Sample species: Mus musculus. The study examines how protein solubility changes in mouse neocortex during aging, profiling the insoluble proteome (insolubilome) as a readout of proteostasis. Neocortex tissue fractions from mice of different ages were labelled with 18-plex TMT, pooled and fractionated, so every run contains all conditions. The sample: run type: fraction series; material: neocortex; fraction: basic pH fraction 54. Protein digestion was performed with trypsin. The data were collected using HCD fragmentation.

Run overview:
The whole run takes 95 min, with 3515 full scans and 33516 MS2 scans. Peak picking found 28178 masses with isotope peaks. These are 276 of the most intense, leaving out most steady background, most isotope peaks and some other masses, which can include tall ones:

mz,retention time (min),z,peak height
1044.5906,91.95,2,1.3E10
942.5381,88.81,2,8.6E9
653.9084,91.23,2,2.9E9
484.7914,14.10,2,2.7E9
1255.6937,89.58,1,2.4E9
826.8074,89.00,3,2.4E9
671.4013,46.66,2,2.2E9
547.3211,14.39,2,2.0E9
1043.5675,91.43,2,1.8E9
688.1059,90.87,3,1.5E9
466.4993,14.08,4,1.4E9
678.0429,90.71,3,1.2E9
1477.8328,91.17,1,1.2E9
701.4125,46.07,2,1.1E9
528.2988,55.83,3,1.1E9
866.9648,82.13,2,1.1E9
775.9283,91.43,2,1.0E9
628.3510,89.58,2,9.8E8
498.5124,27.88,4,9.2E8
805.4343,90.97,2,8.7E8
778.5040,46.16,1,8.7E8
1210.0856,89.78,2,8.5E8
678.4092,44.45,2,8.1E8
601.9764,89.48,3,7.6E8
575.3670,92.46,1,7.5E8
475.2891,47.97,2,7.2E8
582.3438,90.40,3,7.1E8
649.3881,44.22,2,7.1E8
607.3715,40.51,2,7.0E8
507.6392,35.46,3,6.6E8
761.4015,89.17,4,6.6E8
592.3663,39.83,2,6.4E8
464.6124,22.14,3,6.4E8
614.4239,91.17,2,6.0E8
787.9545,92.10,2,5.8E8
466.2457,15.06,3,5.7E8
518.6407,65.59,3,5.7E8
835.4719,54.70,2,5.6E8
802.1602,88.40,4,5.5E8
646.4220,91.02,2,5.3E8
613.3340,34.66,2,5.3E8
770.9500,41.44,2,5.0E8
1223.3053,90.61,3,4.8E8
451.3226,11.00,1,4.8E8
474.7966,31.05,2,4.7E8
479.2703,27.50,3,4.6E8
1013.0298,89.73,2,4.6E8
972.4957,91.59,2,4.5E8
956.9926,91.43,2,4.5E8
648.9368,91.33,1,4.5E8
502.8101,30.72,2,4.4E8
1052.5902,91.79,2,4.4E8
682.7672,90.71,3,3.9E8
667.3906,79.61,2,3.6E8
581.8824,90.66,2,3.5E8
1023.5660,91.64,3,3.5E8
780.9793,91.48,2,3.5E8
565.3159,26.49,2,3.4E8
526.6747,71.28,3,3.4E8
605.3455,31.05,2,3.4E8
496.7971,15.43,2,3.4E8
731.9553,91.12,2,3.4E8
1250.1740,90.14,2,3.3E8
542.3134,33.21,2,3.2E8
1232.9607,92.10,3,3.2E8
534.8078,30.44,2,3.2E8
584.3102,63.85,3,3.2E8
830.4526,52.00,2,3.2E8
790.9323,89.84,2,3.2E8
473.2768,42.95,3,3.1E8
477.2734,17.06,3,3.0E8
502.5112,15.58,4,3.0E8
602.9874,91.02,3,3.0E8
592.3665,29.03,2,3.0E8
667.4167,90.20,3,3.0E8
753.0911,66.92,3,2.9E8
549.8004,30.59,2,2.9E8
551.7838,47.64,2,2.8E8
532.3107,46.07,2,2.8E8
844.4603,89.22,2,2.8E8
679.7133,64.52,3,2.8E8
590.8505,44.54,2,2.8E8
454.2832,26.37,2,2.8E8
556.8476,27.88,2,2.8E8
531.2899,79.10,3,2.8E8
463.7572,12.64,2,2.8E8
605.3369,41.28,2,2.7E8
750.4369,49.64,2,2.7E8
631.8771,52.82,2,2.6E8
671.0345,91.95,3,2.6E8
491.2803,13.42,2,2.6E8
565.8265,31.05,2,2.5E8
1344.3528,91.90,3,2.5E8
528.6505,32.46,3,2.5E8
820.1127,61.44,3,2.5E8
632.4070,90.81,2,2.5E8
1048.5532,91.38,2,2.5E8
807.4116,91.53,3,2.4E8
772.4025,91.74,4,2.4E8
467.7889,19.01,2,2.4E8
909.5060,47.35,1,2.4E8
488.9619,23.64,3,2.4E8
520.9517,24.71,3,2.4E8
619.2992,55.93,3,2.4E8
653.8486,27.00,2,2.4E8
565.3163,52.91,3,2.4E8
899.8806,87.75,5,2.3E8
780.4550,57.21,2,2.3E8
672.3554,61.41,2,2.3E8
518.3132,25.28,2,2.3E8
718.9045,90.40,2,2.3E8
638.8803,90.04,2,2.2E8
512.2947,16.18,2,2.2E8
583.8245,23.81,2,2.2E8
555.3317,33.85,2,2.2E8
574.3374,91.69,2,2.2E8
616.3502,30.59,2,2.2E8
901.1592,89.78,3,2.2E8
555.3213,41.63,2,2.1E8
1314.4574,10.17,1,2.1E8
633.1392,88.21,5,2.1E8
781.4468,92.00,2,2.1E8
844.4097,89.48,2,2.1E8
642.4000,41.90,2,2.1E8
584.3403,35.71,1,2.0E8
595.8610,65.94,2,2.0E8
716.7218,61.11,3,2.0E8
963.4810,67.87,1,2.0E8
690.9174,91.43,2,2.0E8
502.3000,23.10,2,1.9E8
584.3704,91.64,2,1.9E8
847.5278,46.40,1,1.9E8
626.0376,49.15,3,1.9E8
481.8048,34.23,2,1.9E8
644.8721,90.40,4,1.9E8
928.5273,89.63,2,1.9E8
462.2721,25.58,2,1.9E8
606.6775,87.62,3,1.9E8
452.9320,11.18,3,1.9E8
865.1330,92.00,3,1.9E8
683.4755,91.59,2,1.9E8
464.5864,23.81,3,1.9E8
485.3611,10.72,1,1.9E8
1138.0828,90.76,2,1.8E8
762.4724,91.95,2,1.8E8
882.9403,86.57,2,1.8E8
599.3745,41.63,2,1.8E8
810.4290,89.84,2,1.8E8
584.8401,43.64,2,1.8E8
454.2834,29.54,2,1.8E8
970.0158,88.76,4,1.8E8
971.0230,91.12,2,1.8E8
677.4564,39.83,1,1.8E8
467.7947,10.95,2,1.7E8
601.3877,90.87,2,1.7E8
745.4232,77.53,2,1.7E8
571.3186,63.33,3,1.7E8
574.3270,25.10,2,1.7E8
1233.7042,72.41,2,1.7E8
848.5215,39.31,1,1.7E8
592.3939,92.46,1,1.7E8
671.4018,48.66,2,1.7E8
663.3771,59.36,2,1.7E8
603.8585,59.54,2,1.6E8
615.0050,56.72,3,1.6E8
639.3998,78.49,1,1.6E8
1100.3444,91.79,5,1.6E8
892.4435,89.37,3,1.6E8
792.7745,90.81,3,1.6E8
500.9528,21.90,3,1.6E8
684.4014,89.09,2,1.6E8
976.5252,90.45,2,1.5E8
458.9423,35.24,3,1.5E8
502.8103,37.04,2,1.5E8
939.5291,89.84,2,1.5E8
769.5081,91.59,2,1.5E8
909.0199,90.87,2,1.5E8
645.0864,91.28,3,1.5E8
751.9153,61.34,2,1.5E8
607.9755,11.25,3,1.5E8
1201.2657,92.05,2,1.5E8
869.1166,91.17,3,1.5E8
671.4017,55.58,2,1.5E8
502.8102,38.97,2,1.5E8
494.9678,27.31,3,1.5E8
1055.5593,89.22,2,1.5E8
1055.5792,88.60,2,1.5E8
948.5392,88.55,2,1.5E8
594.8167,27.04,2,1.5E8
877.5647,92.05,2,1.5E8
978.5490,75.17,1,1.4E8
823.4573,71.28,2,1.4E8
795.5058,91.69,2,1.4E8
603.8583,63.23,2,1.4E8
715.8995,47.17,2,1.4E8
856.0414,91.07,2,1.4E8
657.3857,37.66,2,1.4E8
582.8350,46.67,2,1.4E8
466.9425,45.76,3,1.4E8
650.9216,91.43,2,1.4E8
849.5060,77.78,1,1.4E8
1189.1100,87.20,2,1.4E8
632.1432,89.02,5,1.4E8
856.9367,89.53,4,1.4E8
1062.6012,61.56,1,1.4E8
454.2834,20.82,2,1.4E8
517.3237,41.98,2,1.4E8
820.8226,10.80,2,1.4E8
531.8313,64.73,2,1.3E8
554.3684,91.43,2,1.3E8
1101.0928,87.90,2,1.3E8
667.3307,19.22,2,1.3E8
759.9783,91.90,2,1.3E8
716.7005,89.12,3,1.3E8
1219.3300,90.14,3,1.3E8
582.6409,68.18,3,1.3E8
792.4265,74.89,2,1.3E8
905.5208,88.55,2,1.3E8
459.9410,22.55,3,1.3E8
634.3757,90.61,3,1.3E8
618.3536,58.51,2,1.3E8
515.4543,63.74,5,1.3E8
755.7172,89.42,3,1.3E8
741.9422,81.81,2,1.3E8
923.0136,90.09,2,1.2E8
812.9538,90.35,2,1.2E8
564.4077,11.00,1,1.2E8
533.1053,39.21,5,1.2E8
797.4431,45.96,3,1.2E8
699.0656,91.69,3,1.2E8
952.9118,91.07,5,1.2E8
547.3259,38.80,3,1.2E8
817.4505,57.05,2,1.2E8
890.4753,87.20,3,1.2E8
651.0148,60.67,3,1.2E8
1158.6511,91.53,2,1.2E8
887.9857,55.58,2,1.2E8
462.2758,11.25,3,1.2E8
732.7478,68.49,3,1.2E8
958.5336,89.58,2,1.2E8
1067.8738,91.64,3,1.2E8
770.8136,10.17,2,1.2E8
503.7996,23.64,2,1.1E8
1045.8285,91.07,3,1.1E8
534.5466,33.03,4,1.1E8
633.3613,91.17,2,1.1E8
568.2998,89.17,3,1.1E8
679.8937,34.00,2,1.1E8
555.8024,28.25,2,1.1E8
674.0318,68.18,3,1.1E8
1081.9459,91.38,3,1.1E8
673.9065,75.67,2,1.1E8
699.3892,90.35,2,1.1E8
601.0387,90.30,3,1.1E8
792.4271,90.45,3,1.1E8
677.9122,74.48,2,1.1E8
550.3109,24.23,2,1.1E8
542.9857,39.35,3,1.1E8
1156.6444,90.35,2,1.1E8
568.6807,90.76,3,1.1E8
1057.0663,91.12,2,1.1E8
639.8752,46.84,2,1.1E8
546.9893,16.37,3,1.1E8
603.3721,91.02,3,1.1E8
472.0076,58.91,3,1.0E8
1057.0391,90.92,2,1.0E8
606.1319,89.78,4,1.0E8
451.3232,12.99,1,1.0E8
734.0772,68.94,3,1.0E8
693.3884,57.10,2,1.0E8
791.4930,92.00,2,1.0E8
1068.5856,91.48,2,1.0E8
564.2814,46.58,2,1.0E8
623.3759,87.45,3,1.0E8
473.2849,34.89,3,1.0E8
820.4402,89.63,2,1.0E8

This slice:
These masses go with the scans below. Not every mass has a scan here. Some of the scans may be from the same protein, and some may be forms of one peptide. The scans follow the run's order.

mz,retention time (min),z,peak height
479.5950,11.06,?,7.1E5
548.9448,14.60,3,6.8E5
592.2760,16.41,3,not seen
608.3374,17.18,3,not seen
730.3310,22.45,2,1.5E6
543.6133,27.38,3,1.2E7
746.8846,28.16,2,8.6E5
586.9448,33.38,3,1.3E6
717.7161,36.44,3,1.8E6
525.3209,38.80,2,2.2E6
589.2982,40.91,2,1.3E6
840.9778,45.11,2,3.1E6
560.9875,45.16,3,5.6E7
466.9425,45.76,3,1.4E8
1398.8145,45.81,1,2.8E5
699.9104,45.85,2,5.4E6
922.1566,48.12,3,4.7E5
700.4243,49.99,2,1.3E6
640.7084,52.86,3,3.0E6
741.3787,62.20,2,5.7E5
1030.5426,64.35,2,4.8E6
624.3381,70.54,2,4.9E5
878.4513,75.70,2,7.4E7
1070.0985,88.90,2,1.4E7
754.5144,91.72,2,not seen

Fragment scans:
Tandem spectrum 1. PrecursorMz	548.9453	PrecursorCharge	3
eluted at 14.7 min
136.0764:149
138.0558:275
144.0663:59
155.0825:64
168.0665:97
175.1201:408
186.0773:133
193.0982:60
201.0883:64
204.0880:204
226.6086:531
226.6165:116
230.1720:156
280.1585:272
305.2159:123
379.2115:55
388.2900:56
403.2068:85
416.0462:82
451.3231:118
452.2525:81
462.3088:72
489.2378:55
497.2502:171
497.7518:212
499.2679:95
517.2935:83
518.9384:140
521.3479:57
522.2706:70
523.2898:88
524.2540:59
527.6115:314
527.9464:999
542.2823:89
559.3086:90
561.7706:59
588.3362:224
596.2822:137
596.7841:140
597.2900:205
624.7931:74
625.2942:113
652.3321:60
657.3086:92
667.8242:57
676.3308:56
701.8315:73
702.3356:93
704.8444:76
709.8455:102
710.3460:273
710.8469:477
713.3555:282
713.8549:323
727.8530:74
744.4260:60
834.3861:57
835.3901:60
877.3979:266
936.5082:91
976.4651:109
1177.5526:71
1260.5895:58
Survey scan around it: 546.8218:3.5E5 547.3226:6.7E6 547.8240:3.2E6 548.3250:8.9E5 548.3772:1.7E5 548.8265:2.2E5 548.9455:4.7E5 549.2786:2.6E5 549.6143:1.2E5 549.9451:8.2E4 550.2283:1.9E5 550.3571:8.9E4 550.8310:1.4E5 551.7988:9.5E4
Peak annotations:
175.12  y1 +R
403.21  y3 +NN
559.31  y4 +R
280.16  y4²⁺
497.25  y8²⁺
561.77  y9²⁺ +E
597.29  y10²⁺ +A
452.25  b1 +(+304.21)-M(+15.99)
523.29  b2 +A
652.33  b3 +E
542.28  y4-NH3
657.31  y5-NH3
877.40  y7-NH3
976.47  y8-NH3
588.34  b3-CH4SO
744.43  b5-CH4SO
527.61  precursor-CH4SO³⁺
136.08  imm. Y
305.22  intact tag
497.75  y8²⁺ isotope
Likeliest peptide: (+304.21)-M(+15.99)AEVGYDRNNR
Confidence in the match: near certain
From: cGMP-dependent 3',5'-cyclic phosphodiesterase (Pde2a, Q922S4)

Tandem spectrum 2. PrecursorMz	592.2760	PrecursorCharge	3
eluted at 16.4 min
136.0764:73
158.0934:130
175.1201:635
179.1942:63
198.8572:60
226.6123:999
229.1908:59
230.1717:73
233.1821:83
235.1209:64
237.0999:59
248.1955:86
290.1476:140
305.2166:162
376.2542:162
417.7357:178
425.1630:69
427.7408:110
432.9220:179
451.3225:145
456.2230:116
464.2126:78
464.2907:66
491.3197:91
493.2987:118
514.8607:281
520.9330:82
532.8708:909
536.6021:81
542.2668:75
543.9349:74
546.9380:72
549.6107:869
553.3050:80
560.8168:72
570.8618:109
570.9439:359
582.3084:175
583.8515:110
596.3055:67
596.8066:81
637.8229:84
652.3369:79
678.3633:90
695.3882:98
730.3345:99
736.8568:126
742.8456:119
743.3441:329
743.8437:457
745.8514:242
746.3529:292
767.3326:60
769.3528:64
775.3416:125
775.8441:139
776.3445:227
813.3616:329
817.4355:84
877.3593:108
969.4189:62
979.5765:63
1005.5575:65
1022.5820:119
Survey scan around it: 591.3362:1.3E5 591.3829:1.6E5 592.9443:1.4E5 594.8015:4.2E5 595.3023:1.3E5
Peak annotations:
175.12  y1 +R
290.15  y2 +D
376.25  b1 +(+304.21)-A
678.36  b4 +MGN
417.74  b5²⁺ +R
596.31  b8²⁺ +PME
743.34  b10²⁺ +M(+15.99)M(+15.99)
158.09  y1-NH3
877.36  y7-CH4SO
817.44  b5-NH3
570.94  precursor-CH4SO³⁺
305.22  intact tag
596.81  b8²⁺ isotope
743.84  b10²⁺ isotope
Likeliest peptide: (+304.21)-AMGNRPMEM(+15.99)M(+15.99)DR
Confidence in the match: likely
Not ruled out: (+304.21)-AMGNRPM(+15.99)EM(+15.99)MDR - long shot; (+304.21)-AMGNRPM(+15.99)EMM(+15.99)DR - long shot
From: cGMP-dependent 3',5'-cyclic phosphodiesterase (Pde2a, Q922S4)

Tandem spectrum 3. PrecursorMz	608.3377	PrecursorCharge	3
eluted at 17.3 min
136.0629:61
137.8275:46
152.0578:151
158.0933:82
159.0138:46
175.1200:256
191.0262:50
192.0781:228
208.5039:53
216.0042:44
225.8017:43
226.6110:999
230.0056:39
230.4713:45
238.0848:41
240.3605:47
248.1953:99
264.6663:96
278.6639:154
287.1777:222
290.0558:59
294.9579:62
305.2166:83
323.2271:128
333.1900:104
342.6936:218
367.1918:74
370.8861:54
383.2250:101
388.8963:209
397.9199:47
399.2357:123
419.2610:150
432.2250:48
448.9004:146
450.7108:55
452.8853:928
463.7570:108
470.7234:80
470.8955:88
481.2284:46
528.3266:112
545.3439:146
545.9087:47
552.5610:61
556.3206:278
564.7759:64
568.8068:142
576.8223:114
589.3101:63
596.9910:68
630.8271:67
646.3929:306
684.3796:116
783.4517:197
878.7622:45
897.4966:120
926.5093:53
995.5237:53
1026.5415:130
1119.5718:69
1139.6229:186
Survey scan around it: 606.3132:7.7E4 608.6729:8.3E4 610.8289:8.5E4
Peak annotations:
175.12  y1 +R
333.19  y3 +GT
545.34  y5 +IV
646.39  y6 +T
783.45  y7 +H
897.50  y8 +N
1026.54  y9 +E
1139.62  y10 +L
419.26  b1 +(+304.21)-N
556.32  b2 +H
278.66  b2²⁺
684.38  b3 +Q
342.69  b3²⁺
399.24  b4²⁺ +L
926.51  b5 +E
463.76  b5²⁺
589.31  b7²⁺ +NH
158.09  y1-NH3
383.23  y7-H2O²⁺
630.83  b8-H2O²⁺
528.33  a2
305.22  intact tag
Likeliest peptide: (+304.21)-NHQLENHTIVGTR
Confidence in the match: near certain
From: Ankyrin repeat and sterile alpha motif domain-containing protein 1B (Anks1b, Q8BIZ1)

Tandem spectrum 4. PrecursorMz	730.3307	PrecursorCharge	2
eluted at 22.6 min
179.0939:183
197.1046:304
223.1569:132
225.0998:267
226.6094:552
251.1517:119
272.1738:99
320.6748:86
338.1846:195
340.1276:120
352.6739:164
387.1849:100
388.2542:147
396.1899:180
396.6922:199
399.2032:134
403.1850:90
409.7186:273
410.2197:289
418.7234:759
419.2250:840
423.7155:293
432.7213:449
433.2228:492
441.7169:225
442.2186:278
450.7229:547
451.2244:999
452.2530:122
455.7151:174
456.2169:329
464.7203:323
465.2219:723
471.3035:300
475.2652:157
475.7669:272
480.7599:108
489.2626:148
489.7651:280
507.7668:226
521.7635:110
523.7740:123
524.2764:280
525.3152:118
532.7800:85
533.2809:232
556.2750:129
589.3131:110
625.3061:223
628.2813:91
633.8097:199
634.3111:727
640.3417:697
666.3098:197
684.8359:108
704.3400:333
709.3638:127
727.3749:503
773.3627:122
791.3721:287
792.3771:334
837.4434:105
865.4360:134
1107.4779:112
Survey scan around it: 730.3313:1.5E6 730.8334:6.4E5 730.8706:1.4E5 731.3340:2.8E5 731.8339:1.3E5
Peak annotations:
451.22  y3 +EFR
791.37  y6 +QDP
396.19  y6²⁺
464.72  y7²⁺ +H
433.22  y3-H2O
773.36  y6-H2O
387.18  y6-H2O²⁺
455.72  y7-H2O²⁺
Likeliest peptide: (+42.01)-MFPNHQDPEFR
Confidence in the match: very likely
From: Phospholipid phosphatase-related protein type 5 (Plppr5, A0A668KM66)

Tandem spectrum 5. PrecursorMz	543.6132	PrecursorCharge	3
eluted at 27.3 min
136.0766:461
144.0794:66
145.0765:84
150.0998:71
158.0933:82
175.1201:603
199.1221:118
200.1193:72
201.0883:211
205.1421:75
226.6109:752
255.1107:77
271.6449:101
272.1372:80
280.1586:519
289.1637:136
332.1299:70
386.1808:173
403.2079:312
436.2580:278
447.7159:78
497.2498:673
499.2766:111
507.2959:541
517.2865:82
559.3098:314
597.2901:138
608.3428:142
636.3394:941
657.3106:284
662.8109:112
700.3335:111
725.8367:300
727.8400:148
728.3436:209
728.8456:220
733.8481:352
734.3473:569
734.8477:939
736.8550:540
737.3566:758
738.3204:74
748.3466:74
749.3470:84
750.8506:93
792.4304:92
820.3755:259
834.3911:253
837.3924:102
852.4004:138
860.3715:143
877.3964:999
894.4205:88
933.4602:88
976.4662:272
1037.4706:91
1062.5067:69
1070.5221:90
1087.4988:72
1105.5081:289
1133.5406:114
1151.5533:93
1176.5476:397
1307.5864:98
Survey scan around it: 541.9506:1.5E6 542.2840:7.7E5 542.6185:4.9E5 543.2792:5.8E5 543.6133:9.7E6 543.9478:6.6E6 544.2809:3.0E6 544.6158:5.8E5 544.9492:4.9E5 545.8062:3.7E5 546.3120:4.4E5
Relative to scan 1, this peptide measures about 16.00 Da lighter. Recurring here: scan 1's y1, y3, y4, y4²⁺, y8²⁺ and y10²⁺. Moved by the same mass: that scan's b1 to 436.26, b2 to 507.30, b3 to 636.34.
Peak annotations:
175.12  y1 +R
289.16  y2 +N
403.21  y3 +N
559.31  y4 +R
280.16  y4²⁺
894.42  y7 +GYD
447.72  y7²⁺
497.25  y8²⁺ +V
597.29  y10²⁺ +AE
436.26  b1 +(+304.21)-M
507.30  b2 +A
636.34  b3 +E
792.43  b5 +VG
1070.52  b7 +YD
158.09  y1-NH3
272.14  y2-NH3
386.18  y3-NH3
271.64  y4-NH3²⁺
657.31  y5-NH3
820.38  y6-NH3
877.40  y7-NH3
976.47  y8-NH3
1105.51  y9-NH3
1176.55  y10-NH3
608.34  a3
201.09  int AE
136.08  imm. Y
Likeliest peptide: (+304.21)-MAEVGYDRNNR
Confidence in the match: near certain
From: cGMP-dependent 3',5'-cyclic phosphodiesterase (Pde2a, Q922S4)

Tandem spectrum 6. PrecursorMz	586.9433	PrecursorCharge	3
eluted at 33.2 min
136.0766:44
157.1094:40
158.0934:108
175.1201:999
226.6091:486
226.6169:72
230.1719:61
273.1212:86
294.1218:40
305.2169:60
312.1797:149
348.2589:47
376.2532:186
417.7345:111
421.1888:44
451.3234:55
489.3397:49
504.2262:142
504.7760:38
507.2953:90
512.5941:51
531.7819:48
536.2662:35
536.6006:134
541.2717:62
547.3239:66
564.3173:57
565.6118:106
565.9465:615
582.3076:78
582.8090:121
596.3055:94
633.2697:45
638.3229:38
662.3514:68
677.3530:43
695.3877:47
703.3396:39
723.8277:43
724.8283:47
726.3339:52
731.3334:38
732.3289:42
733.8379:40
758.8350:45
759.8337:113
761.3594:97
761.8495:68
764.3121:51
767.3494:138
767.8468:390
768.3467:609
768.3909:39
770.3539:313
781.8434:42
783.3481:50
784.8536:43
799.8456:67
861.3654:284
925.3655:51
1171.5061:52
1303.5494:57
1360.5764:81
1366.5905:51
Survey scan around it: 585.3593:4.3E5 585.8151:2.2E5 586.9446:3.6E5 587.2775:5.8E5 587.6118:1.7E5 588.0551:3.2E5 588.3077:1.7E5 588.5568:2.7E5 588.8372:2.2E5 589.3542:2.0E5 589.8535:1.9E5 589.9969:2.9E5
Peak annotations:
175.12  y1 +R
421.19  y3 +MD
925.37  y7
376.25  b1 +(+304.21)-A
507.30  b2 +M
564.32  b3 +G
417.73  b5²⁺ +NR
531.78  b7²⁺ +PM
596.31  b8²⁺ +E
157.11  y1-H2O
158.09  y1-NH3
273.12  y2-NH3
504.23  y4-CH4SO
633.27  y5-CH4SO
764.31  y6-CH4SO
861.37  y7-CH4SO
726.33  b10-H2O²⁺
348.26  a1
565.61  precursor-CH4SO³⁺
305.22  intact tag
Likeliest peptide: (+304.21)-AMGNRPMEM(+15.99)MDR
Confidence in the match: very likely
From: cGMP-dependent 3',5'-cyclic phosphodiesterase (Pde2a, Q922S4)

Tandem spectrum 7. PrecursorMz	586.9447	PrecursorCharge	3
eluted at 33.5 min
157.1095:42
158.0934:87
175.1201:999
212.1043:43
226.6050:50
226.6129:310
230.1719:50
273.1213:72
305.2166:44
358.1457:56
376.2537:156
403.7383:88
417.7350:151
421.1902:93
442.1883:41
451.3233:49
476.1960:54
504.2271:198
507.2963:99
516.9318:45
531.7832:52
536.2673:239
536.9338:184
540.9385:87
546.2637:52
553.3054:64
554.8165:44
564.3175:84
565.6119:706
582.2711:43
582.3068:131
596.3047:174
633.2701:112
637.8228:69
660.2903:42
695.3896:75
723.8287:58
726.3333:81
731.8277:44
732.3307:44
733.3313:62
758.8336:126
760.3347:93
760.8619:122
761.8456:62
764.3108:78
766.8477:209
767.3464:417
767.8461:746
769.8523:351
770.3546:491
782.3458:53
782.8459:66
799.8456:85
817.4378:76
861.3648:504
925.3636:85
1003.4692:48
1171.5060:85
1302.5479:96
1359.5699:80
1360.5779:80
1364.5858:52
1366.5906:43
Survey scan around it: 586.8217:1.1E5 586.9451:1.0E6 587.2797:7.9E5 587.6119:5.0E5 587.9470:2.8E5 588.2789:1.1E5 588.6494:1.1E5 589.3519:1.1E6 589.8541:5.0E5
The same precursor as scan 6 and at about the same time. Shared peaks include that scan's b2, b3, b5²⁺, b7²⁺, b8²⁺, y1, y3 and y7.
Peak annotations:
175.12  y1 +R
421.19  y3 +MD
925.36  y7
376.25  b1 +(+304.21)-A
507.30  b2 +M
564.32  b3 +G
417.74  b5²⁺ +NR
531.78  b7²⁺ +PM
596.30  b8²⁺ +E
157.11  y1-H2O
158.09  y1-NH3
273.12  y2-NH3
504.23  y4-CH4SO
633.27  y5-CH4SO
764.31  y6-CH4SO
861.36  y7-CH4SO
817.44  b5-NH3
726.33  b10-H2O²⁺
565.61  precursor-CH4SO³⁺
358.15  int PME
305.22  intact tag
Likeliest peptide: (+304.21)-AMGNRPMEM(+15.99)MDR
Confidence in the match: very likely
Not ruled out: (+304.21)-AMGNRPMEMM(+15.99)DR - long shot
From: cGMP-dependent 3',5'-cyclic phosphodiesterase (Pde2a, Q922S4)

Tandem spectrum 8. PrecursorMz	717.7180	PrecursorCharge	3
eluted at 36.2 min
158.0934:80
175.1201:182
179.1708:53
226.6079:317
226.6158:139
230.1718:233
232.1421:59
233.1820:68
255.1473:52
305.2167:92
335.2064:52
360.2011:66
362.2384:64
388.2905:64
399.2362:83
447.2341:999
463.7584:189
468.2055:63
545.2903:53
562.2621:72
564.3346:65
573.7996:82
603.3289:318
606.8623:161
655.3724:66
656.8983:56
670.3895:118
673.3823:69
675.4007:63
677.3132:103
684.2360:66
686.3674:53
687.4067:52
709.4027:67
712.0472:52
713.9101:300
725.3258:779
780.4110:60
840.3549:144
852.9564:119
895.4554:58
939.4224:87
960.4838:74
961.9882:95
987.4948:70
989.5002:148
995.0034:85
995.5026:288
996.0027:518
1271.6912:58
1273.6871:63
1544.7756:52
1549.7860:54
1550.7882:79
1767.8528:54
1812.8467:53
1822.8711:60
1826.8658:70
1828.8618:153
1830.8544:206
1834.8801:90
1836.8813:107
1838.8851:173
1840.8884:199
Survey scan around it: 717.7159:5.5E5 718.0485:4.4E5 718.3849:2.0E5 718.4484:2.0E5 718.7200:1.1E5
Peak annotations:
175.12  y1 +R
232.14  y2 +G
360.20  y3 +Q
447.23  y4 +S
562.26  y5 +D
725.33  y6 +Y
840.35  y7 +D
939.42  y8 +V
686.37  y9²⁺ +K(+304.21)
895.46  y13²⁺
362.24  b1 +(+304.21)-G
564.33  b3 +TT
780.41  b5 +SE
606.86  b6²⁺ +K(+304.21)
713.91  b8²⁺ +VD
852.96  b10²⁺ +YD
158.09  y1-NH3
305.22  intact tag
Likeliest peptide: (+304.21)-GTTSEK(+304.21)VDYDSQGR
Confidence in the match: near certain
From: Teneurin-3 (Tenm3, Q9WTS6)

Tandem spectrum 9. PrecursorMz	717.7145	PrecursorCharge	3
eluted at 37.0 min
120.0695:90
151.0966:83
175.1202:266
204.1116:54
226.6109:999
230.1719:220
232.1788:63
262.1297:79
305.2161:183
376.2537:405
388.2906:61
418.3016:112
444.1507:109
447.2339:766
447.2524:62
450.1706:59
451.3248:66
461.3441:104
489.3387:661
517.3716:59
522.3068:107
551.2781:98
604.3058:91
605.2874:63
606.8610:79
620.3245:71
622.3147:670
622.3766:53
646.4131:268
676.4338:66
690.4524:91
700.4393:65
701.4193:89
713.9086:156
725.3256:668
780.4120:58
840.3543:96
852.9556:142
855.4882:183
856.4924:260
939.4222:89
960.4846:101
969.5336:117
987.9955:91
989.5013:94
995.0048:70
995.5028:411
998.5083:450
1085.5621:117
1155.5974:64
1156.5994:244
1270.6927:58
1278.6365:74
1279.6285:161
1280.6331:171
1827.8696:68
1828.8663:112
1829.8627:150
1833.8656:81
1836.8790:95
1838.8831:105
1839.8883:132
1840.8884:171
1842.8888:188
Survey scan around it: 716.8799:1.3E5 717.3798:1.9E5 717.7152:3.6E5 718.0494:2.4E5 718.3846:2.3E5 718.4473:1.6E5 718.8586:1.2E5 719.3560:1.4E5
The same precursor as scan 8. The peaks in common include scan 8's b6²⁺, b8²⁺, b10²⁺, y1, y4, y6, y7 and y8.
Peak annotations:
175.12  y1 +R
447.23  y4 +SQG
725.33  y6 +YD
840.35  y7 +D
939.42  y8 +V
780.41  b5
606.86  b6²⁺ +K(+304.21)
713.91  b8²⁺ +VD
852.96  b10²⁺ +YD
305.22  intact tag
Likeliest peptide: (+304.21)-GTTSEK(+304.21)VDYDSQGR
Confidence in the match: near certain
From: Teneurin-3 (Tenm3, Q9WTS6)

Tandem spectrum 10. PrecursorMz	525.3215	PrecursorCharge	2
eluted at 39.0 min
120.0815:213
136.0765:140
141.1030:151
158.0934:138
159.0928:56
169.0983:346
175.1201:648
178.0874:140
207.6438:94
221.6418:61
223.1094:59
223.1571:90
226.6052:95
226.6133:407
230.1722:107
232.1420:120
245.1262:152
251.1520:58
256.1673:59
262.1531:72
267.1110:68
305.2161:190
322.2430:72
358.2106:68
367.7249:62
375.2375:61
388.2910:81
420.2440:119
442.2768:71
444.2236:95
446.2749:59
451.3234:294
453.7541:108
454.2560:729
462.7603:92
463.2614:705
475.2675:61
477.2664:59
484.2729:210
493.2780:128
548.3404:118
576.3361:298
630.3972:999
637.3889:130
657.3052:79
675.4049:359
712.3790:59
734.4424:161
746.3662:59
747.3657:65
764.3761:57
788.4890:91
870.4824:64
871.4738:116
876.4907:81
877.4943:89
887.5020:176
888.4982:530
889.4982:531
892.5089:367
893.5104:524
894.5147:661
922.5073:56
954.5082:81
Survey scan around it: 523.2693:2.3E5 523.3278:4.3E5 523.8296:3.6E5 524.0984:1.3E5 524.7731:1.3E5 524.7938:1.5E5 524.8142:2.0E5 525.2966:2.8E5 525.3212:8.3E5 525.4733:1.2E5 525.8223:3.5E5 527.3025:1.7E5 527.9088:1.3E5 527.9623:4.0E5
Peak annotations:
175.12  y1 +R
262.15  y2 +S
375.24  y3 +L
630.40  y6 +GVV
420.24  b1 +(+304.21)-D
477.27  b2 +G
576.34  b3 +V
675.40  b4 +V
788.49  b5 +L
158.09  y1-NH3
245.13  y2-NH3
358.21  y3-NH3
548.34  a3
256.17  int GVV
305.22  intact tag
Likeliest peptide: (+304.21)-DGVVLSR
Confidence in the match: near certain
From: Tetraspanin-18 (Tspan18, Q80WR1)

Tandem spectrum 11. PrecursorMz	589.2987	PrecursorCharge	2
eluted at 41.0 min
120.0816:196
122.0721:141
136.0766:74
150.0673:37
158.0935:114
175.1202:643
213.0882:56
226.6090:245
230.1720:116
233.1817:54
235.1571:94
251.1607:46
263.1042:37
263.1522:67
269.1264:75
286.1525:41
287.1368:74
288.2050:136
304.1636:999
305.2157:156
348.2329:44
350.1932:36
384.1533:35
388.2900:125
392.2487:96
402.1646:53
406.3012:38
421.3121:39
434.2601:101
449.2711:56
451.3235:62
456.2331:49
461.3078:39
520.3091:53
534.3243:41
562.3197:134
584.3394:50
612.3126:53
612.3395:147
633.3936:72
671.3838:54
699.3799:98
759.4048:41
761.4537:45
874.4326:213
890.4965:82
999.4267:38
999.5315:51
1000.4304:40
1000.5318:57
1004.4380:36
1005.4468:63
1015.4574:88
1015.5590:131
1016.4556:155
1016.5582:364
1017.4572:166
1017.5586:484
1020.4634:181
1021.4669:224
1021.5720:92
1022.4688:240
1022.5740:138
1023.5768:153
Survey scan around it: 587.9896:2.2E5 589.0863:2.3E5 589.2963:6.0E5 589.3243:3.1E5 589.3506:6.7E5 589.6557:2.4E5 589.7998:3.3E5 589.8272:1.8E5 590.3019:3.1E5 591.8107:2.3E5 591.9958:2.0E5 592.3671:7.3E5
Peak annotations:
175.12  y1 +R
304.16  y2 +E
392.25  b1 +(+304.21)-S
449.27  b2 +G
612.34  b3 +Y
759.40  b4 +F
874.43  b5 +D
158.09  y1-NH3
286.15  y2-H2O
287.14  y2-NH3
402.16  y3-NH3
584.34  a3
120.08  imm. F
136.08  imm. Y
305.22  intact tag
Likeliest peptide: (+304.21)-SGYFDER
Confidence in the match: near certain
From: Creatine kinase U-type, mitochondrial (Ckmt1, P30275)

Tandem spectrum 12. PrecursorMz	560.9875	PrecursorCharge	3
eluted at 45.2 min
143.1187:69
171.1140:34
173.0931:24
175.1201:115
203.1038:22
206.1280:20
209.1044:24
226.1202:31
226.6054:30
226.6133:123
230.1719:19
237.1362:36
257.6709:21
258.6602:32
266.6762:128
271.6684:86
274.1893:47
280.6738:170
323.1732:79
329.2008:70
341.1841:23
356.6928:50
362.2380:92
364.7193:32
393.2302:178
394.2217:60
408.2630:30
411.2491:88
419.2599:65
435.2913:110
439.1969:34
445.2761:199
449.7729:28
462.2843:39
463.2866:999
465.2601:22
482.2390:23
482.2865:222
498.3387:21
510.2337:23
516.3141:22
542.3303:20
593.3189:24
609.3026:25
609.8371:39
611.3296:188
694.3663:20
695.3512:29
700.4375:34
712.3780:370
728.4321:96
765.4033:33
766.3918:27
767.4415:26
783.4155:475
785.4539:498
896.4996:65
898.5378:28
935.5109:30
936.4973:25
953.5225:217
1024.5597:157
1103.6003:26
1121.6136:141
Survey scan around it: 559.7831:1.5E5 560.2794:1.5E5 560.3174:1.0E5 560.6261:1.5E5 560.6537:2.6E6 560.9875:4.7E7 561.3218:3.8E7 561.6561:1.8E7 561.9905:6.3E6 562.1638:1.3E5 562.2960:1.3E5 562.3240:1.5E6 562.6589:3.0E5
Peak annotations:
175.12  y1 +R
274.19  y2 +V
411.25  y3 +H
206.13  y3²⁺
482.29  y4 +A
611.33  y5 +E
712.38  y6 +T
356.69  y6²⁺
783.42  y7 +A
896.50  y8 +L
953.52  y9 +G
1024.56  y10 +A
1121.61  y11 +P
609.84  y12²⁺ +P
362.24  b1 +(+304.21)-G
463.29  b2 +T
728.43  b5 +PPA
785.45  b6 +G
898.54  b7 +L
394.22  y3-NH3
465.26  y4-NH3
593.32  y5-H2O
694.37  y6-H2O
695.35  y6-NH3
765.40  y7-H2O
766.39  y7-NH3
935.51  y9-H2O
936.50  y9-NH3
1103.60  y11-H2O
445.28  b2-H2O
542.33  b3-H2O
767.44  b6-H2O
435.29  a2
700.44  a5
143.12  int GL-CO
171.11  int GL
173.09  int AT
209.10  int AH
226.12  int PAG
237.14  int HV
323.17  int PPAG
439.20  int TEAH
Likeliest peptide: (+304.21)-GTPPAGLATEAHVR
Confidence in the match: near certain
From: Endonuclease domain-containing 1 protein (Endod1, Q8C522)

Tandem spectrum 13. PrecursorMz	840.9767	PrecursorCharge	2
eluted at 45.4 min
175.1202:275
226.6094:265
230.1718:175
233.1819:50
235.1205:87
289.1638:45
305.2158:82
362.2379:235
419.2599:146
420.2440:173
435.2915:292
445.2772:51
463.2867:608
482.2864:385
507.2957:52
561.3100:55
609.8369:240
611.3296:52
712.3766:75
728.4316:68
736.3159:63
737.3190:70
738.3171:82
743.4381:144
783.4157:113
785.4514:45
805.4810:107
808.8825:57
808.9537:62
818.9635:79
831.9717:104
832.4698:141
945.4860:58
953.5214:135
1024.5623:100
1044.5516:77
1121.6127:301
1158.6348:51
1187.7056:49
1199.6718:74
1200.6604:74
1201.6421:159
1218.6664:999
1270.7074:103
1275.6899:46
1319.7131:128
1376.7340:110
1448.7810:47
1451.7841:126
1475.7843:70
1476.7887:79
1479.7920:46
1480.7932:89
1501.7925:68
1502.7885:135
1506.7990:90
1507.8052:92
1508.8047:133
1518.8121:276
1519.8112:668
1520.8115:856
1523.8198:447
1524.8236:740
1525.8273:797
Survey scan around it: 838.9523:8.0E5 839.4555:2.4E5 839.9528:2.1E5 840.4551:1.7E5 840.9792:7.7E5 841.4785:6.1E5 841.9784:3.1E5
The same neutral mass as scan 12, at another charge and at about the same time. The peaks in common include scan 12's y4, y5, y6, y7, y9, y10, y11 and y12²⁺.
Peak annotations:
175.12  y1 +R
482.29  y4 +AHV
611.33  y5 +E
712.38  y6 +T
783.42  y7 +A
953.52  y9 +GL
1024.56  y10 +A
1121.61  y11 +P
561.31  y11²⁺
1218.67  y12 +P
609.84  y12²⁺
1319.71  y13 +T
362.24  b1 +(+304.21)-G
463.29  b2 +T
728.43  b5 +PPA
785.45  b6 +G
1199.67  b10
1270.71  b11 +A
1200.66  y12-H2O
1201.64  y12-NH3
445.28  b2-H2O
435.29  a2
831.97  precursor-H2O²⁺
832.47  precursor-NH3²⁺
507.30  int PPAGLA
305.22  intact tag
Likeliest peptide: (+304.21)-GTPPAGLATEAHVR
Confidence in the match: near certain
From: Endonuclease domain-containing 1 protein (Endod1, Q8C522)

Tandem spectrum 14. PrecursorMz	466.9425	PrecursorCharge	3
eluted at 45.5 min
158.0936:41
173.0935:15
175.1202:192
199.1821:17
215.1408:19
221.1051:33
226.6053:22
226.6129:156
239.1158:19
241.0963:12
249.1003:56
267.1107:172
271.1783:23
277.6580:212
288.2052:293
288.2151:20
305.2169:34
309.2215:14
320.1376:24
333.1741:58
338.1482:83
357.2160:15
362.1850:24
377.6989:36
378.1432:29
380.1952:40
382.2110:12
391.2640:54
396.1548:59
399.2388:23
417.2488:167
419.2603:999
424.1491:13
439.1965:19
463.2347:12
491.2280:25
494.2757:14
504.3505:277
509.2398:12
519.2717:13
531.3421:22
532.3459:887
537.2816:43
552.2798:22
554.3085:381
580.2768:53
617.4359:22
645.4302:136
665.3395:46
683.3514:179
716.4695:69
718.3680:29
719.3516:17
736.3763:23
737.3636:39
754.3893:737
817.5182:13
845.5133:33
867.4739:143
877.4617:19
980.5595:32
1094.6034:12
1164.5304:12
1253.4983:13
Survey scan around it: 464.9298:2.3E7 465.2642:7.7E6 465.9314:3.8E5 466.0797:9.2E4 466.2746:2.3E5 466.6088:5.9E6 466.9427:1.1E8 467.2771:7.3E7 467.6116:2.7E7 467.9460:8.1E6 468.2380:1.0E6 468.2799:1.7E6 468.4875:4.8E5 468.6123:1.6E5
Peak annotations:
175.12  y1 +R
288.21  y2 +I
417.25  y3 +E
554.31  y4 +H
277.66  y4²⁺
683.35  y5 +E
754.39  y6 +A
377.70  y6²⁺
867.47  y7 +I
980.56  y8 +I
419.26  b1 +(+304.21)-N
532.35  b2 +I
645.43  b3 +I
716.47  b4 +A
845.51  b5 +E
158.09  y1-NH3
271.18  y2-NH3
399.24  y3-H2O
537.28  y4-NH3
665.34  y5-H2O
333.17  y5-H2O²⁺
736.38  y6-H2O
737.36  y6-NH3
391.26  a1
504.35  a2
617.44  a3
817.52  a5
239.12  int EH-CO
249.10  int EH-H2O
267.11  int EH
320.14  int AEH-H2O
338.15  int AEH
362.19  int HEI-H2O
378.14  int EHE-H2O
380.20  int HEI
396.15  int EHE
509.24  int EHEI
305.22  intact tag
Likeliest peptide: (+304.21)-NIIAEHEIR
Confidence in the match: near certain
From: Ankyrin repeat and sterile alpha motif domain-containing protein 1B (Anks1b, Q8BIZ1)

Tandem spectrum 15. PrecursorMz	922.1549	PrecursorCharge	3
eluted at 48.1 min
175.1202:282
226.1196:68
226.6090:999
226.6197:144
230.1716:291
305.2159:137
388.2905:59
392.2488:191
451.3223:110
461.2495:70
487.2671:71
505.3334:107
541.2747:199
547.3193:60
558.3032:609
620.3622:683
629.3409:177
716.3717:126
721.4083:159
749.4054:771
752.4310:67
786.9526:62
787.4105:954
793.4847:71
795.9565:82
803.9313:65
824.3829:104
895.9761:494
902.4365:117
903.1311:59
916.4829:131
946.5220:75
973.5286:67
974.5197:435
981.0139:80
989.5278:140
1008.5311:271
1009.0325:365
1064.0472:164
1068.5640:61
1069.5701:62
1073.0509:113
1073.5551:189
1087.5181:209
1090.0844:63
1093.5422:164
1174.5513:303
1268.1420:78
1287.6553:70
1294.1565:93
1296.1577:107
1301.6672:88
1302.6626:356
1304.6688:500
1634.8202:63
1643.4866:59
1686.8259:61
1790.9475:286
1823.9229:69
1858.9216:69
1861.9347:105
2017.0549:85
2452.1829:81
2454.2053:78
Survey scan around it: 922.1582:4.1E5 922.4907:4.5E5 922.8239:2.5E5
Peak annotations:
175.12  y1 +R
461.25  y4 +GTQ
558.30  y5 +P
629.34  y6 +A
716.37  y7 +S
787.41  y8 +A
902.44  y9 +D
1087.52  y11 +GQ
1174.55  y12 +S
803.93  y13²⁺ +K(+304.21)
1790.95  y15 +PS
895.98  y15²⁺
1008.53  y17²⁺ +PQ
1073.05  y18²⁺ +E
392.25  b1 +(+304.21)-S
505.33  b2 +L
620.36  b3 +D
749.41  b4 +E
974.52  b6 +PQ
795.96  b9²⁺ +PSK(+304.21)
989.53  b13²⁺
1068.56  b15²⁺ +AS
541.27  y5-NH3
1064.05  y18-H2O²⁺
786.95  b9-H2O²⁺
981.01  b13-NH3²⁺
721.41  a4
946.52  a6
916.48  precursor-NH3³⁺
226.12  int PQ
305.22  intact tag
1009.03  y17²⁺ isotope
1073.56  y18²⁺ isotope
Likeliest peptide: (+304.21)-SLDEPQPSK(+304.21)SGQDASAPGTQR
Confidence in the match: near certain
From: DNA polymerase lambda (Poll, Q9QXE2)

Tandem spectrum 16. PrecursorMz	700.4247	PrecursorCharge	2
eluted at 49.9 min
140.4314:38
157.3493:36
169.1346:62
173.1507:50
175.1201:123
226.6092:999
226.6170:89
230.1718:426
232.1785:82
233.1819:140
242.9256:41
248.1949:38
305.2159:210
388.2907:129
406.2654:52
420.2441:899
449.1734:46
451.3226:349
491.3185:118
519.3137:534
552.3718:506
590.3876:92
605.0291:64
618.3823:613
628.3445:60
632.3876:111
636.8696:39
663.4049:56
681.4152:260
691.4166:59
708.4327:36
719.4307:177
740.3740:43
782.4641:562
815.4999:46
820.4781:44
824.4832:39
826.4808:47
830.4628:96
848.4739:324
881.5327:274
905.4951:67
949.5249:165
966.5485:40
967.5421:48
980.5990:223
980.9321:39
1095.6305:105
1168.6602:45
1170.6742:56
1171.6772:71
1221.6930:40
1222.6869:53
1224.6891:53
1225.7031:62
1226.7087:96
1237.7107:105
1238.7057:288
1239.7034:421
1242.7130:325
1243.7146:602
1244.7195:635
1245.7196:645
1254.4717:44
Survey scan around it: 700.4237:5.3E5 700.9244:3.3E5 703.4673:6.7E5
Peak annotations:
451.32  y1 +K(+304.21)
552.37  y2 +T
681.42  y3 +E
782.46  y4 +T
881.53  y5 +V
980.60  y6 +V
420.24  b1 +(+304.21)-D
519.31  b2 +V
618.38  b3 +V
719.43  b4 +T
848.47  b5 +E
949.52  b6 +T
663.40  y3-H2O
830.46  b5-H2O
491.32  a2
590.39  a3
820.48  a5
691.42  precursor-H2O²⁺
305.22  intact tag
Likeliest peptide: (+304.21)-DVVTETK(+304.21)
Confidence in the match: near certain
From: Disintegrin and metalloproteinase domain-containing protein 15 (Adam15, O88839)

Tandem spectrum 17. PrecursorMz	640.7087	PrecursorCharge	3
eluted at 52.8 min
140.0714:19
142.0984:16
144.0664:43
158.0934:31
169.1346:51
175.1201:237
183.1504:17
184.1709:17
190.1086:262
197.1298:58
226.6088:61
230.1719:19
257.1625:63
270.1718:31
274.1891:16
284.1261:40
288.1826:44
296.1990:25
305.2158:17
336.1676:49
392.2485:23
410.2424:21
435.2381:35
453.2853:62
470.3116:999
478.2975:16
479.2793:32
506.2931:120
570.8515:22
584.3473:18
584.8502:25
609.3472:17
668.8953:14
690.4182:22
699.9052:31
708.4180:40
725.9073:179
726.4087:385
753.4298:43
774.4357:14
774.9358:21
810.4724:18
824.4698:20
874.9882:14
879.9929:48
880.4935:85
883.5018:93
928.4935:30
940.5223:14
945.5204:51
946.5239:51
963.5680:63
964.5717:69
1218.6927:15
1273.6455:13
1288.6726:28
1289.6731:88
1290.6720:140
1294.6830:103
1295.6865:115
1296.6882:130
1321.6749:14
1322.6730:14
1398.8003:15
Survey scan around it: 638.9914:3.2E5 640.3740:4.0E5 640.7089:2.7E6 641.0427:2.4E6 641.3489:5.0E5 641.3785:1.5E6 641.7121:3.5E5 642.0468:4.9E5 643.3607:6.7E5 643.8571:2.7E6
Peak annotations:
175.12  y1 +R
274.19  y2 +V
470.31  y4 +PV
753.43  y7 +PAD
963.57  y9 +PL
392.25  b1 +(+304.21)-S
506.29  b2 +N
479.28  b6²⁺
584.35  b8²⁺ +PL
725.91  b11²⁺ +PAD
774.44  b12²⁺ +P
158.09  y1-NH3
257.16  y2-NH3
453.29  y4-NH3
940.52  b6-NH3
478.30  a2
169.13  int PV-CO
197.13  int PV
284.13  int PAD
296.20  int PVV
305.22  intact tag
584.85  b8²⁺ isotope
774.94  b12²⁺ isotope
964.57  y9 isotope
Likeliest peptide: (+304.21)-SNPPTRPLPADPVVR
Confidence in the match: near certain
From: Disintegrin and metalloproteinase domain-containing protein 15 (Adam15, O88839)

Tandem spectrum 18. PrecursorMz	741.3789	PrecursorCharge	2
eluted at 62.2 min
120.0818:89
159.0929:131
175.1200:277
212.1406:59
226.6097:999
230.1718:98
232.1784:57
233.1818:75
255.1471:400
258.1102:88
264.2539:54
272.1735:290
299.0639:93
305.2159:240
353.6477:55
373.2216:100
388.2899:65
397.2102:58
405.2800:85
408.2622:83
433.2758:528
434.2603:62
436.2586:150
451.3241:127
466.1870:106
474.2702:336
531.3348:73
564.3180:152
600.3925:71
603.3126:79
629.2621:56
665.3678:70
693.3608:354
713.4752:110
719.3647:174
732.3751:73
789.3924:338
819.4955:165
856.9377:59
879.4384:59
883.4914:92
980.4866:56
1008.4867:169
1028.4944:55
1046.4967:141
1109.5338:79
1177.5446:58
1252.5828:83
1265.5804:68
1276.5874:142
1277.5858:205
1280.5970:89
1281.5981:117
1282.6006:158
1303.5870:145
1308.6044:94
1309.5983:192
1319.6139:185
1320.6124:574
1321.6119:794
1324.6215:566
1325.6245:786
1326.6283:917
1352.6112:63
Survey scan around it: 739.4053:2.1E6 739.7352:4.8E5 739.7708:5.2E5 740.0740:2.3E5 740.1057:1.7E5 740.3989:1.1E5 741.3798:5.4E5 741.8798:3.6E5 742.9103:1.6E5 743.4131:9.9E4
Peak annotations:
175.12  y1 +R
272.17  y2 +P
373.22  y3 +T
474.27  y4 +T
603.31  y5 +E
789.39  y6 +W
1046.50  y8 +QE
436.26  b1 +(+304.21)-M
564.32  b2 +Q
693.36  b3 +E
879.44  b4 +W
1008.49  b5 +E
1109.53  b6 +T
255.15  y2-NH3
1028.49  y8-H2O
408.26  a1
665.37  a3
980.49  a5
732.38  precursor-H2O²⁺
159.09  imm. W
305.22  intact tag
Likeliest peptide: (+304.21)-MQEWETTPR
Confidence in the match: near certain
From: FYVE, RhoGEF and PH domain-containing protein 4 (Fgd4, Q91ZT5)

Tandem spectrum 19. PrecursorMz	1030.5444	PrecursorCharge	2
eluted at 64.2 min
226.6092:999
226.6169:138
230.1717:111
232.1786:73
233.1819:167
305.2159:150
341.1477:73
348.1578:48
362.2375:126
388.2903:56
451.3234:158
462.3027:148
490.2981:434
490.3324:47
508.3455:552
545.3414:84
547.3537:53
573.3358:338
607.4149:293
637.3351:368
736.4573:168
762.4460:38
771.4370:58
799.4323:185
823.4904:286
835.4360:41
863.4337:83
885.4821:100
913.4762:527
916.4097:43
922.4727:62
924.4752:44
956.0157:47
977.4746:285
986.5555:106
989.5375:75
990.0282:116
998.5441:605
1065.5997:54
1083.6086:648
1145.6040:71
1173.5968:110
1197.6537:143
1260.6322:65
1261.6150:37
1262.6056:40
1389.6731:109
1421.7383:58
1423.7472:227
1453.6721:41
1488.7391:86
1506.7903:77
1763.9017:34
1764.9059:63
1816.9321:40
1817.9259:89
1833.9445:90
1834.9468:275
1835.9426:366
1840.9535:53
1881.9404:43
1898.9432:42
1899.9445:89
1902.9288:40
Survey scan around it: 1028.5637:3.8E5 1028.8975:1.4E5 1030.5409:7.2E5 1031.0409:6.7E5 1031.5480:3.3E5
Peak annotations:
451.32  y1 +K(+304.21)
508.35  y2 +G
607.41  y3 +V
736.46  y4 +E
823.49  y5 +S
986.56  y6 +Y
1083.61  y7 +P
1197.65  y8 +N
1423.75  y10 +PE
362.24  b1 +(+304.21)-G
490.30  b2 +Q
637.34  b3 +M(+15.99)
863.43  b5 +PE
977.47  b6 +N
1453.67  b10
490.33  y2-H2O
1065.60  y7-H2O
1506.79  y11-CH4SO
573.34  b3-CH4SO
799.43  b5-CH4SO
913.48  b6-CH4SO
1173.60  b8-CH4SO
1260.63  b9-CH4SO
1389.67  b10-CH4SO
1488.74  b11-CH4SO
462.30  a2
835.44  a5
998.54  precursor-CH4SO²⁺
341.15  int PEN
348.16  int PYS
305.22  intact tag
Likeliest peptide: (+304.21)-GQM(+15.99)PENPYSEVGK(+304.21)
Confidence in the match: near certain
From: SH3 and multiple ankyrin repeat domains protein 2 (Shank2, Q80Z38)

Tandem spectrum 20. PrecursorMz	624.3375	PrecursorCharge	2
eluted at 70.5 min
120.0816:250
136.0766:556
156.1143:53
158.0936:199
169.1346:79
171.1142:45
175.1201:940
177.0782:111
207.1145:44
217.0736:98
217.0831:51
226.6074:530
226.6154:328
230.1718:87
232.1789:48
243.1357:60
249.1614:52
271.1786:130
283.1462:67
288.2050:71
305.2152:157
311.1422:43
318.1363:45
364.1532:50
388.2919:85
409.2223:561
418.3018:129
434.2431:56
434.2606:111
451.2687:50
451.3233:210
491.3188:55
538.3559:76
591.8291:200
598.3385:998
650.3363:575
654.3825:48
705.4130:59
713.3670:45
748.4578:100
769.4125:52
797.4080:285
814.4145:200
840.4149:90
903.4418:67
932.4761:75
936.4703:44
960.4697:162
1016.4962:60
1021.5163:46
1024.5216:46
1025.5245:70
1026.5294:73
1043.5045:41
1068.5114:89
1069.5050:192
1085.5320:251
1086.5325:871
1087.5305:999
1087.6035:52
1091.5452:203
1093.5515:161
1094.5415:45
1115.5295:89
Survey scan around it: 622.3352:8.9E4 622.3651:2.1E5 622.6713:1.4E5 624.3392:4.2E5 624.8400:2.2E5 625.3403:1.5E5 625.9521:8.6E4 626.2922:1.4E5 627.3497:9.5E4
Peak annotations:
175.12  y1 +R
288.21  y2 +L
451.27  y3 +Y
598.34  y4 +F
713.37  y5 +D
814.41  y6 +T
434.26  b1 +(+304.21)-E
650.34  b3 +TD
797.41  b4 +F
960.47  b5 +Y
158.09  y1-NH3
271.18  y2-NH3
434.24  y3-NH3
769.41  a4
932.48  a5
364.15  int TDF
120.08  imm. F
136.08  imm. Y
305.22  intact tag
Likeliest peptide: (+304.21)-ETDFYLR
Confidence in the match: near certain
From: Activator of basal transcription 1 (Abt1, Q9QYL7)

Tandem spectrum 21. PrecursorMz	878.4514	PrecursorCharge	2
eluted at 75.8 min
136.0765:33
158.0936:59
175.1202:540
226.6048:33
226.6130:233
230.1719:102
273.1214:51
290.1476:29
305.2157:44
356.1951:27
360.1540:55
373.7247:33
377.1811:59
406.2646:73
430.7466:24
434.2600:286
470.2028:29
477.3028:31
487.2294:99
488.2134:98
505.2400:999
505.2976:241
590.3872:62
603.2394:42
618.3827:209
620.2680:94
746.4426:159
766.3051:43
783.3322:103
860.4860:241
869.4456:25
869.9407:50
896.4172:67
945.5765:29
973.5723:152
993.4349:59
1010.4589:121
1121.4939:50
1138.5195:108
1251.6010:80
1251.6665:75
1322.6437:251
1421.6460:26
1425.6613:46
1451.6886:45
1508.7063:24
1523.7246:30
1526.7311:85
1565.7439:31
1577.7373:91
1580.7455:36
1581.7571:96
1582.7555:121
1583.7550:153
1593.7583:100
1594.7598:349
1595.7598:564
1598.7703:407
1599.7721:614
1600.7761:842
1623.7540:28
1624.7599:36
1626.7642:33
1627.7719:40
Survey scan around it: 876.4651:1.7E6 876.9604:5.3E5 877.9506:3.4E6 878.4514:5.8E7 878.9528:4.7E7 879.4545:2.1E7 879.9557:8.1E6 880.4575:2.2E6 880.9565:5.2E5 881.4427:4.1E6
Peak annotations:
175.12  y1 +R
290.15  y2 +D
377.18  y3 +S
505.24  y4 +Q
620.27  y5 +D
783.33  y6 +Y
896.42  y7 +I
1010.46  y8 +N
1138.52  y9 +Q
1251.60  y10 +L
1322.64  y11 +A
434.26  b1 +(+304.21)-E
505.30  b2 +A
618.38  b3 +L
746.44  b4 +Q
860.49  b5 +N
973.57  b6 +I
1251.67  b8 +YD
158.09  y1-NH3
273.12  y2-NH3
360.15  y3-NH3
487.23  y4-H2O
488.21  y4-NH3
603.24  y5-NH3
766.31  y6-NH3
993.43  y8-NH3
1121.49  y9-NH3
406.26  a1
477.30  a2
590.39  a3
945.58  a6
869.45  precursor-H2O²⁺
869.94  precursor-NH3²⁺
356.20  int LQN
136.08  imm. Y
305.22  intact tag
Likeliest peptide: (+304.21)-EALQNIYDQSDR
Confidence in the match: near certain
From: Dihydropyrimidinase-related protein 2 (Dpysl2, A0AAQ4VMY7)

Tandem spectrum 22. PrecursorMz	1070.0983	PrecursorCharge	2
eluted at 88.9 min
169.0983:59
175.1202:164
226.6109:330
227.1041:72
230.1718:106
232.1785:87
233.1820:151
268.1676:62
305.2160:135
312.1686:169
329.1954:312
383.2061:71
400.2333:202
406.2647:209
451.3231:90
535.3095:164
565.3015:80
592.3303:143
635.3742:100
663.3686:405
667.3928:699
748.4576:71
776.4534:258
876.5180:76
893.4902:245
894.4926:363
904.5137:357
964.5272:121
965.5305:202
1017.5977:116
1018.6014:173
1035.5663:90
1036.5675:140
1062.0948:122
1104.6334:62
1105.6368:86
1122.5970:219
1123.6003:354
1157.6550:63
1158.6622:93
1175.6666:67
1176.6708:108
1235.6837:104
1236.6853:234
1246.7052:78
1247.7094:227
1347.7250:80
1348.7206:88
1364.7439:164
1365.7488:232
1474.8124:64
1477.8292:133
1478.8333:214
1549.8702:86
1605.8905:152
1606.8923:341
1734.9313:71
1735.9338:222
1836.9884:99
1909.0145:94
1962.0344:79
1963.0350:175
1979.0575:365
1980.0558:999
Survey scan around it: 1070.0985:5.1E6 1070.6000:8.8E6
Peak annotations:
175.12  y1 +R
329.20  y3 +PG
400.23  y4 +A
667.39  y7 +PAV
893.49  y9 +PE
964.53  y10 +A
1035.57  y11 +A
1122.60  y12 +S
1235.68  y13 +I
406.26  b1 +(+304.21)-T
535.31  b2 +E
592.33  b3 +G
663.37  b4 +A
776.45  b5 +L
904.51  b6 +Q
1017.60  b7 +I
1104.63  b8 +S
1175.67  b9 +A
1246.71  b10 +A
312.17  y3-NH3
383.21  y4-NH3
1157.66  b9-H2O
635.37  a4
748.46  a5
876.52  a6
268.17  int PAV
565.30  int PEPAVA
305.22  intact tag
Likeliest peptide: (+304.21)-TEGALQISAAPEPAVAPGR
Confidence in the match: near certain
From: SH3 and multiple ankyrin repeat domains protein 2 (Shank2, Q80Z38)

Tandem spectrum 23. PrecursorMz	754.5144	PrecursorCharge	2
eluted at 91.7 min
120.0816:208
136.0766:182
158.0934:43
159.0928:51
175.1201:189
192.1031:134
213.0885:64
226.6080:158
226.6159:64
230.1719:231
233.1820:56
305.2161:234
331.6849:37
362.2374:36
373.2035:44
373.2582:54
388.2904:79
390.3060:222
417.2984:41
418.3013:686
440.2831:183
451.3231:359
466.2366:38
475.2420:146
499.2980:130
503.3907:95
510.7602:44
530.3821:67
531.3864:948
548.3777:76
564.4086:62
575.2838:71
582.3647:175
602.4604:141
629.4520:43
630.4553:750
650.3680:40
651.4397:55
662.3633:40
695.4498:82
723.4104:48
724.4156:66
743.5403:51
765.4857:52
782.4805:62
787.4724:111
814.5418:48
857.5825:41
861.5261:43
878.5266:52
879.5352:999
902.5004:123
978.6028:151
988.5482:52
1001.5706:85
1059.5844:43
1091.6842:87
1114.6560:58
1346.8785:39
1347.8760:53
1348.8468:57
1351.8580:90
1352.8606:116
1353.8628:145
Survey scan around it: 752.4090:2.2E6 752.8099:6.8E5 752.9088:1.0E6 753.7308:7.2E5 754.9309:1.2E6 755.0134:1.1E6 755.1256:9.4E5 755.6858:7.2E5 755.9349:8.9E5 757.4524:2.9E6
Peak annotations:
451.32  y1 +K(+304.21)
564.41  y2 +L
651.44  y3 +S
765.49  y4 +N
418.30  b1 +(+304.21)-L
531.39  b2 +I
630.46  b3 +V
743.54  b4 +L
857.58  b5 +N
390.31  a1
503.39  a2
602.46  a3
305.22  intact tag
Likeliest peptide: (+304.21)-LIVLNSLK(+304.21)
Confidence in the match: toss-up
Not ruled out: (+304.21)-LLVLNSLK(+304.21) - toss-up
From: Volume-regulated anion channel subunit LRRC8A (Lrrc8a, Q80WG5) (or a close relative)
Probably mixed in: (+304.21)-LLVPSLMK(+304.21), charge 2, m/z 755.00; its peaks: y2 582.36, y3 695.45, y4 782.48, b5 814.54, y5 879.54, y6 978.60, y7 1091.68

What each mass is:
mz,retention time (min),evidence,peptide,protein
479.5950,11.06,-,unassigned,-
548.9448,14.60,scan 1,(+304.21)-M(+15.99)AEVGYDRNNR,Pde2a
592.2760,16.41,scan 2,(+304.21)-AMGNRPMEM(+15.99)M(+15.99)DR (site uncertain),Pde2a
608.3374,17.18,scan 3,(+304.21)-NHQLENHTIVGTR,Anks1b
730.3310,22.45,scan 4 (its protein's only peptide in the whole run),(+42.01)-MFPNHQDPEFR,Plppr5 (rests on one peptide)
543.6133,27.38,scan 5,(+304.21)-MAEVGYDRNNR,Pde2a
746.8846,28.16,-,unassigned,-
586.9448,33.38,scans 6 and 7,(+304.21)-AMGNRPMEM(+15.99)MDR,Pde2a
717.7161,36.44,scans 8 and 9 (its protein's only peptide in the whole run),(+304.21)-GTTSEK(+304.21)VDYDSQGR,Tenm3 (rests on one peptide)
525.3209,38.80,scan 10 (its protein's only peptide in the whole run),(+304.21)-DGVVLSR,Tspan18 (rests on one peptide)
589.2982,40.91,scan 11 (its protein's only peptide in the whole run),(+304.21)-SGYFDER,Ckmt1 (rests on one peptide)
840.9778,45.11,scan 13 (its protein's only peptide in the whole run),(+304.21)-GTPPAGLATEAHVR,Endod1 (rests on one peptide)
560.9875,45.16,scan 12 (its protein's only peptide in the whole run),(+304.21)-GTPPAGLATEAHVR,Endod1 (rests on one peptide)
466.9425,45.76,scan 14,(+304.21)-NIIAEHEIR,Anks1b
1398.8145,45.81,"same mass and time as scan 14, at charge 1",(+304.21)-NIIAEHEIR,Anks1b
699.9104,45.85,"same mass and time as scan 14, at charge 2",(+304.21)-NIIAEHEIR,Anks1b
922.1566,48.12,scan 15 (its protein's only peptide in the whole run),(+304.21)-SLDEPQPSK(+304.21)SGQDASAPGTQR,Poll (rests on one peptide)
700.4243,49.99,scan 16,(+304.21)-DVVTETK(+304.21),Adam15
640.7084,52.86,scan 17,(+304.21)-SNPPTRPLPADPVVR,Adam15
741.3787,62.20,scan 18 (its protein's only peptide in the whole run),(+304.21)-MQEWETTPR,Fgd4 (rests on one peptide)
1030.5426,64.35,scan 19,(+304.21)-GQM(+15.99)PENPYSEVGK(+304.21),Shank2
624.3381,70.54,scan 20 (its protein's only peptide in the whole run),(+304.21)-ETDFYLR,Abt1 (rests on one peptide)
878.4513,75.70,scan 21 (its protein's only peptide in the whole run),(+304.21)-EALQNIYDQSDR,Dpysl2 (rests on one peptide)
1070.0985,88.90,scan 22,(+304.21)-TEGALQISAAPEPAVAPGR,Shank2
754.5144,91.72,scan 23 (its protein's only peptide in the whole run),(+304.21)-LIVLNSLK(+304.21) (I or L uncertain),Lrrc8a (or a close relative) (rests on one peptide)

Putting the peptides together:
- Scans 1, 2, 5, 6 and 7: 2 peptides of cGMP-dependent 3',5'-cyclic phosphodiesterase (Pde2a, Q922S4). These scans cover residues 782-792 and 838-849 of its 939 residues.
- Scans 3 and 14: 2 peptides of Ankyrin repeat and sterile alpha motif domain-containing protein 1B (Anks1b, Q8BIZ1). These scans cover residues 678-690 and 1122-1130 of its 1259 residues.
- Scans 16 and 17: 2 peptides of Disintegrin and metalloproteinase domain-containing protein 15 (Adam15, O88839). These scans cover residues 208-214 and 792-806 of its 864 residues.
- Scans 19 and 22: 2 peptides of SH3 and multiple ankyrin repeat domains protein 2 (Shank2, Q80Z38). These scans cover residues 608-620 and 980-998 of its 1476 residues.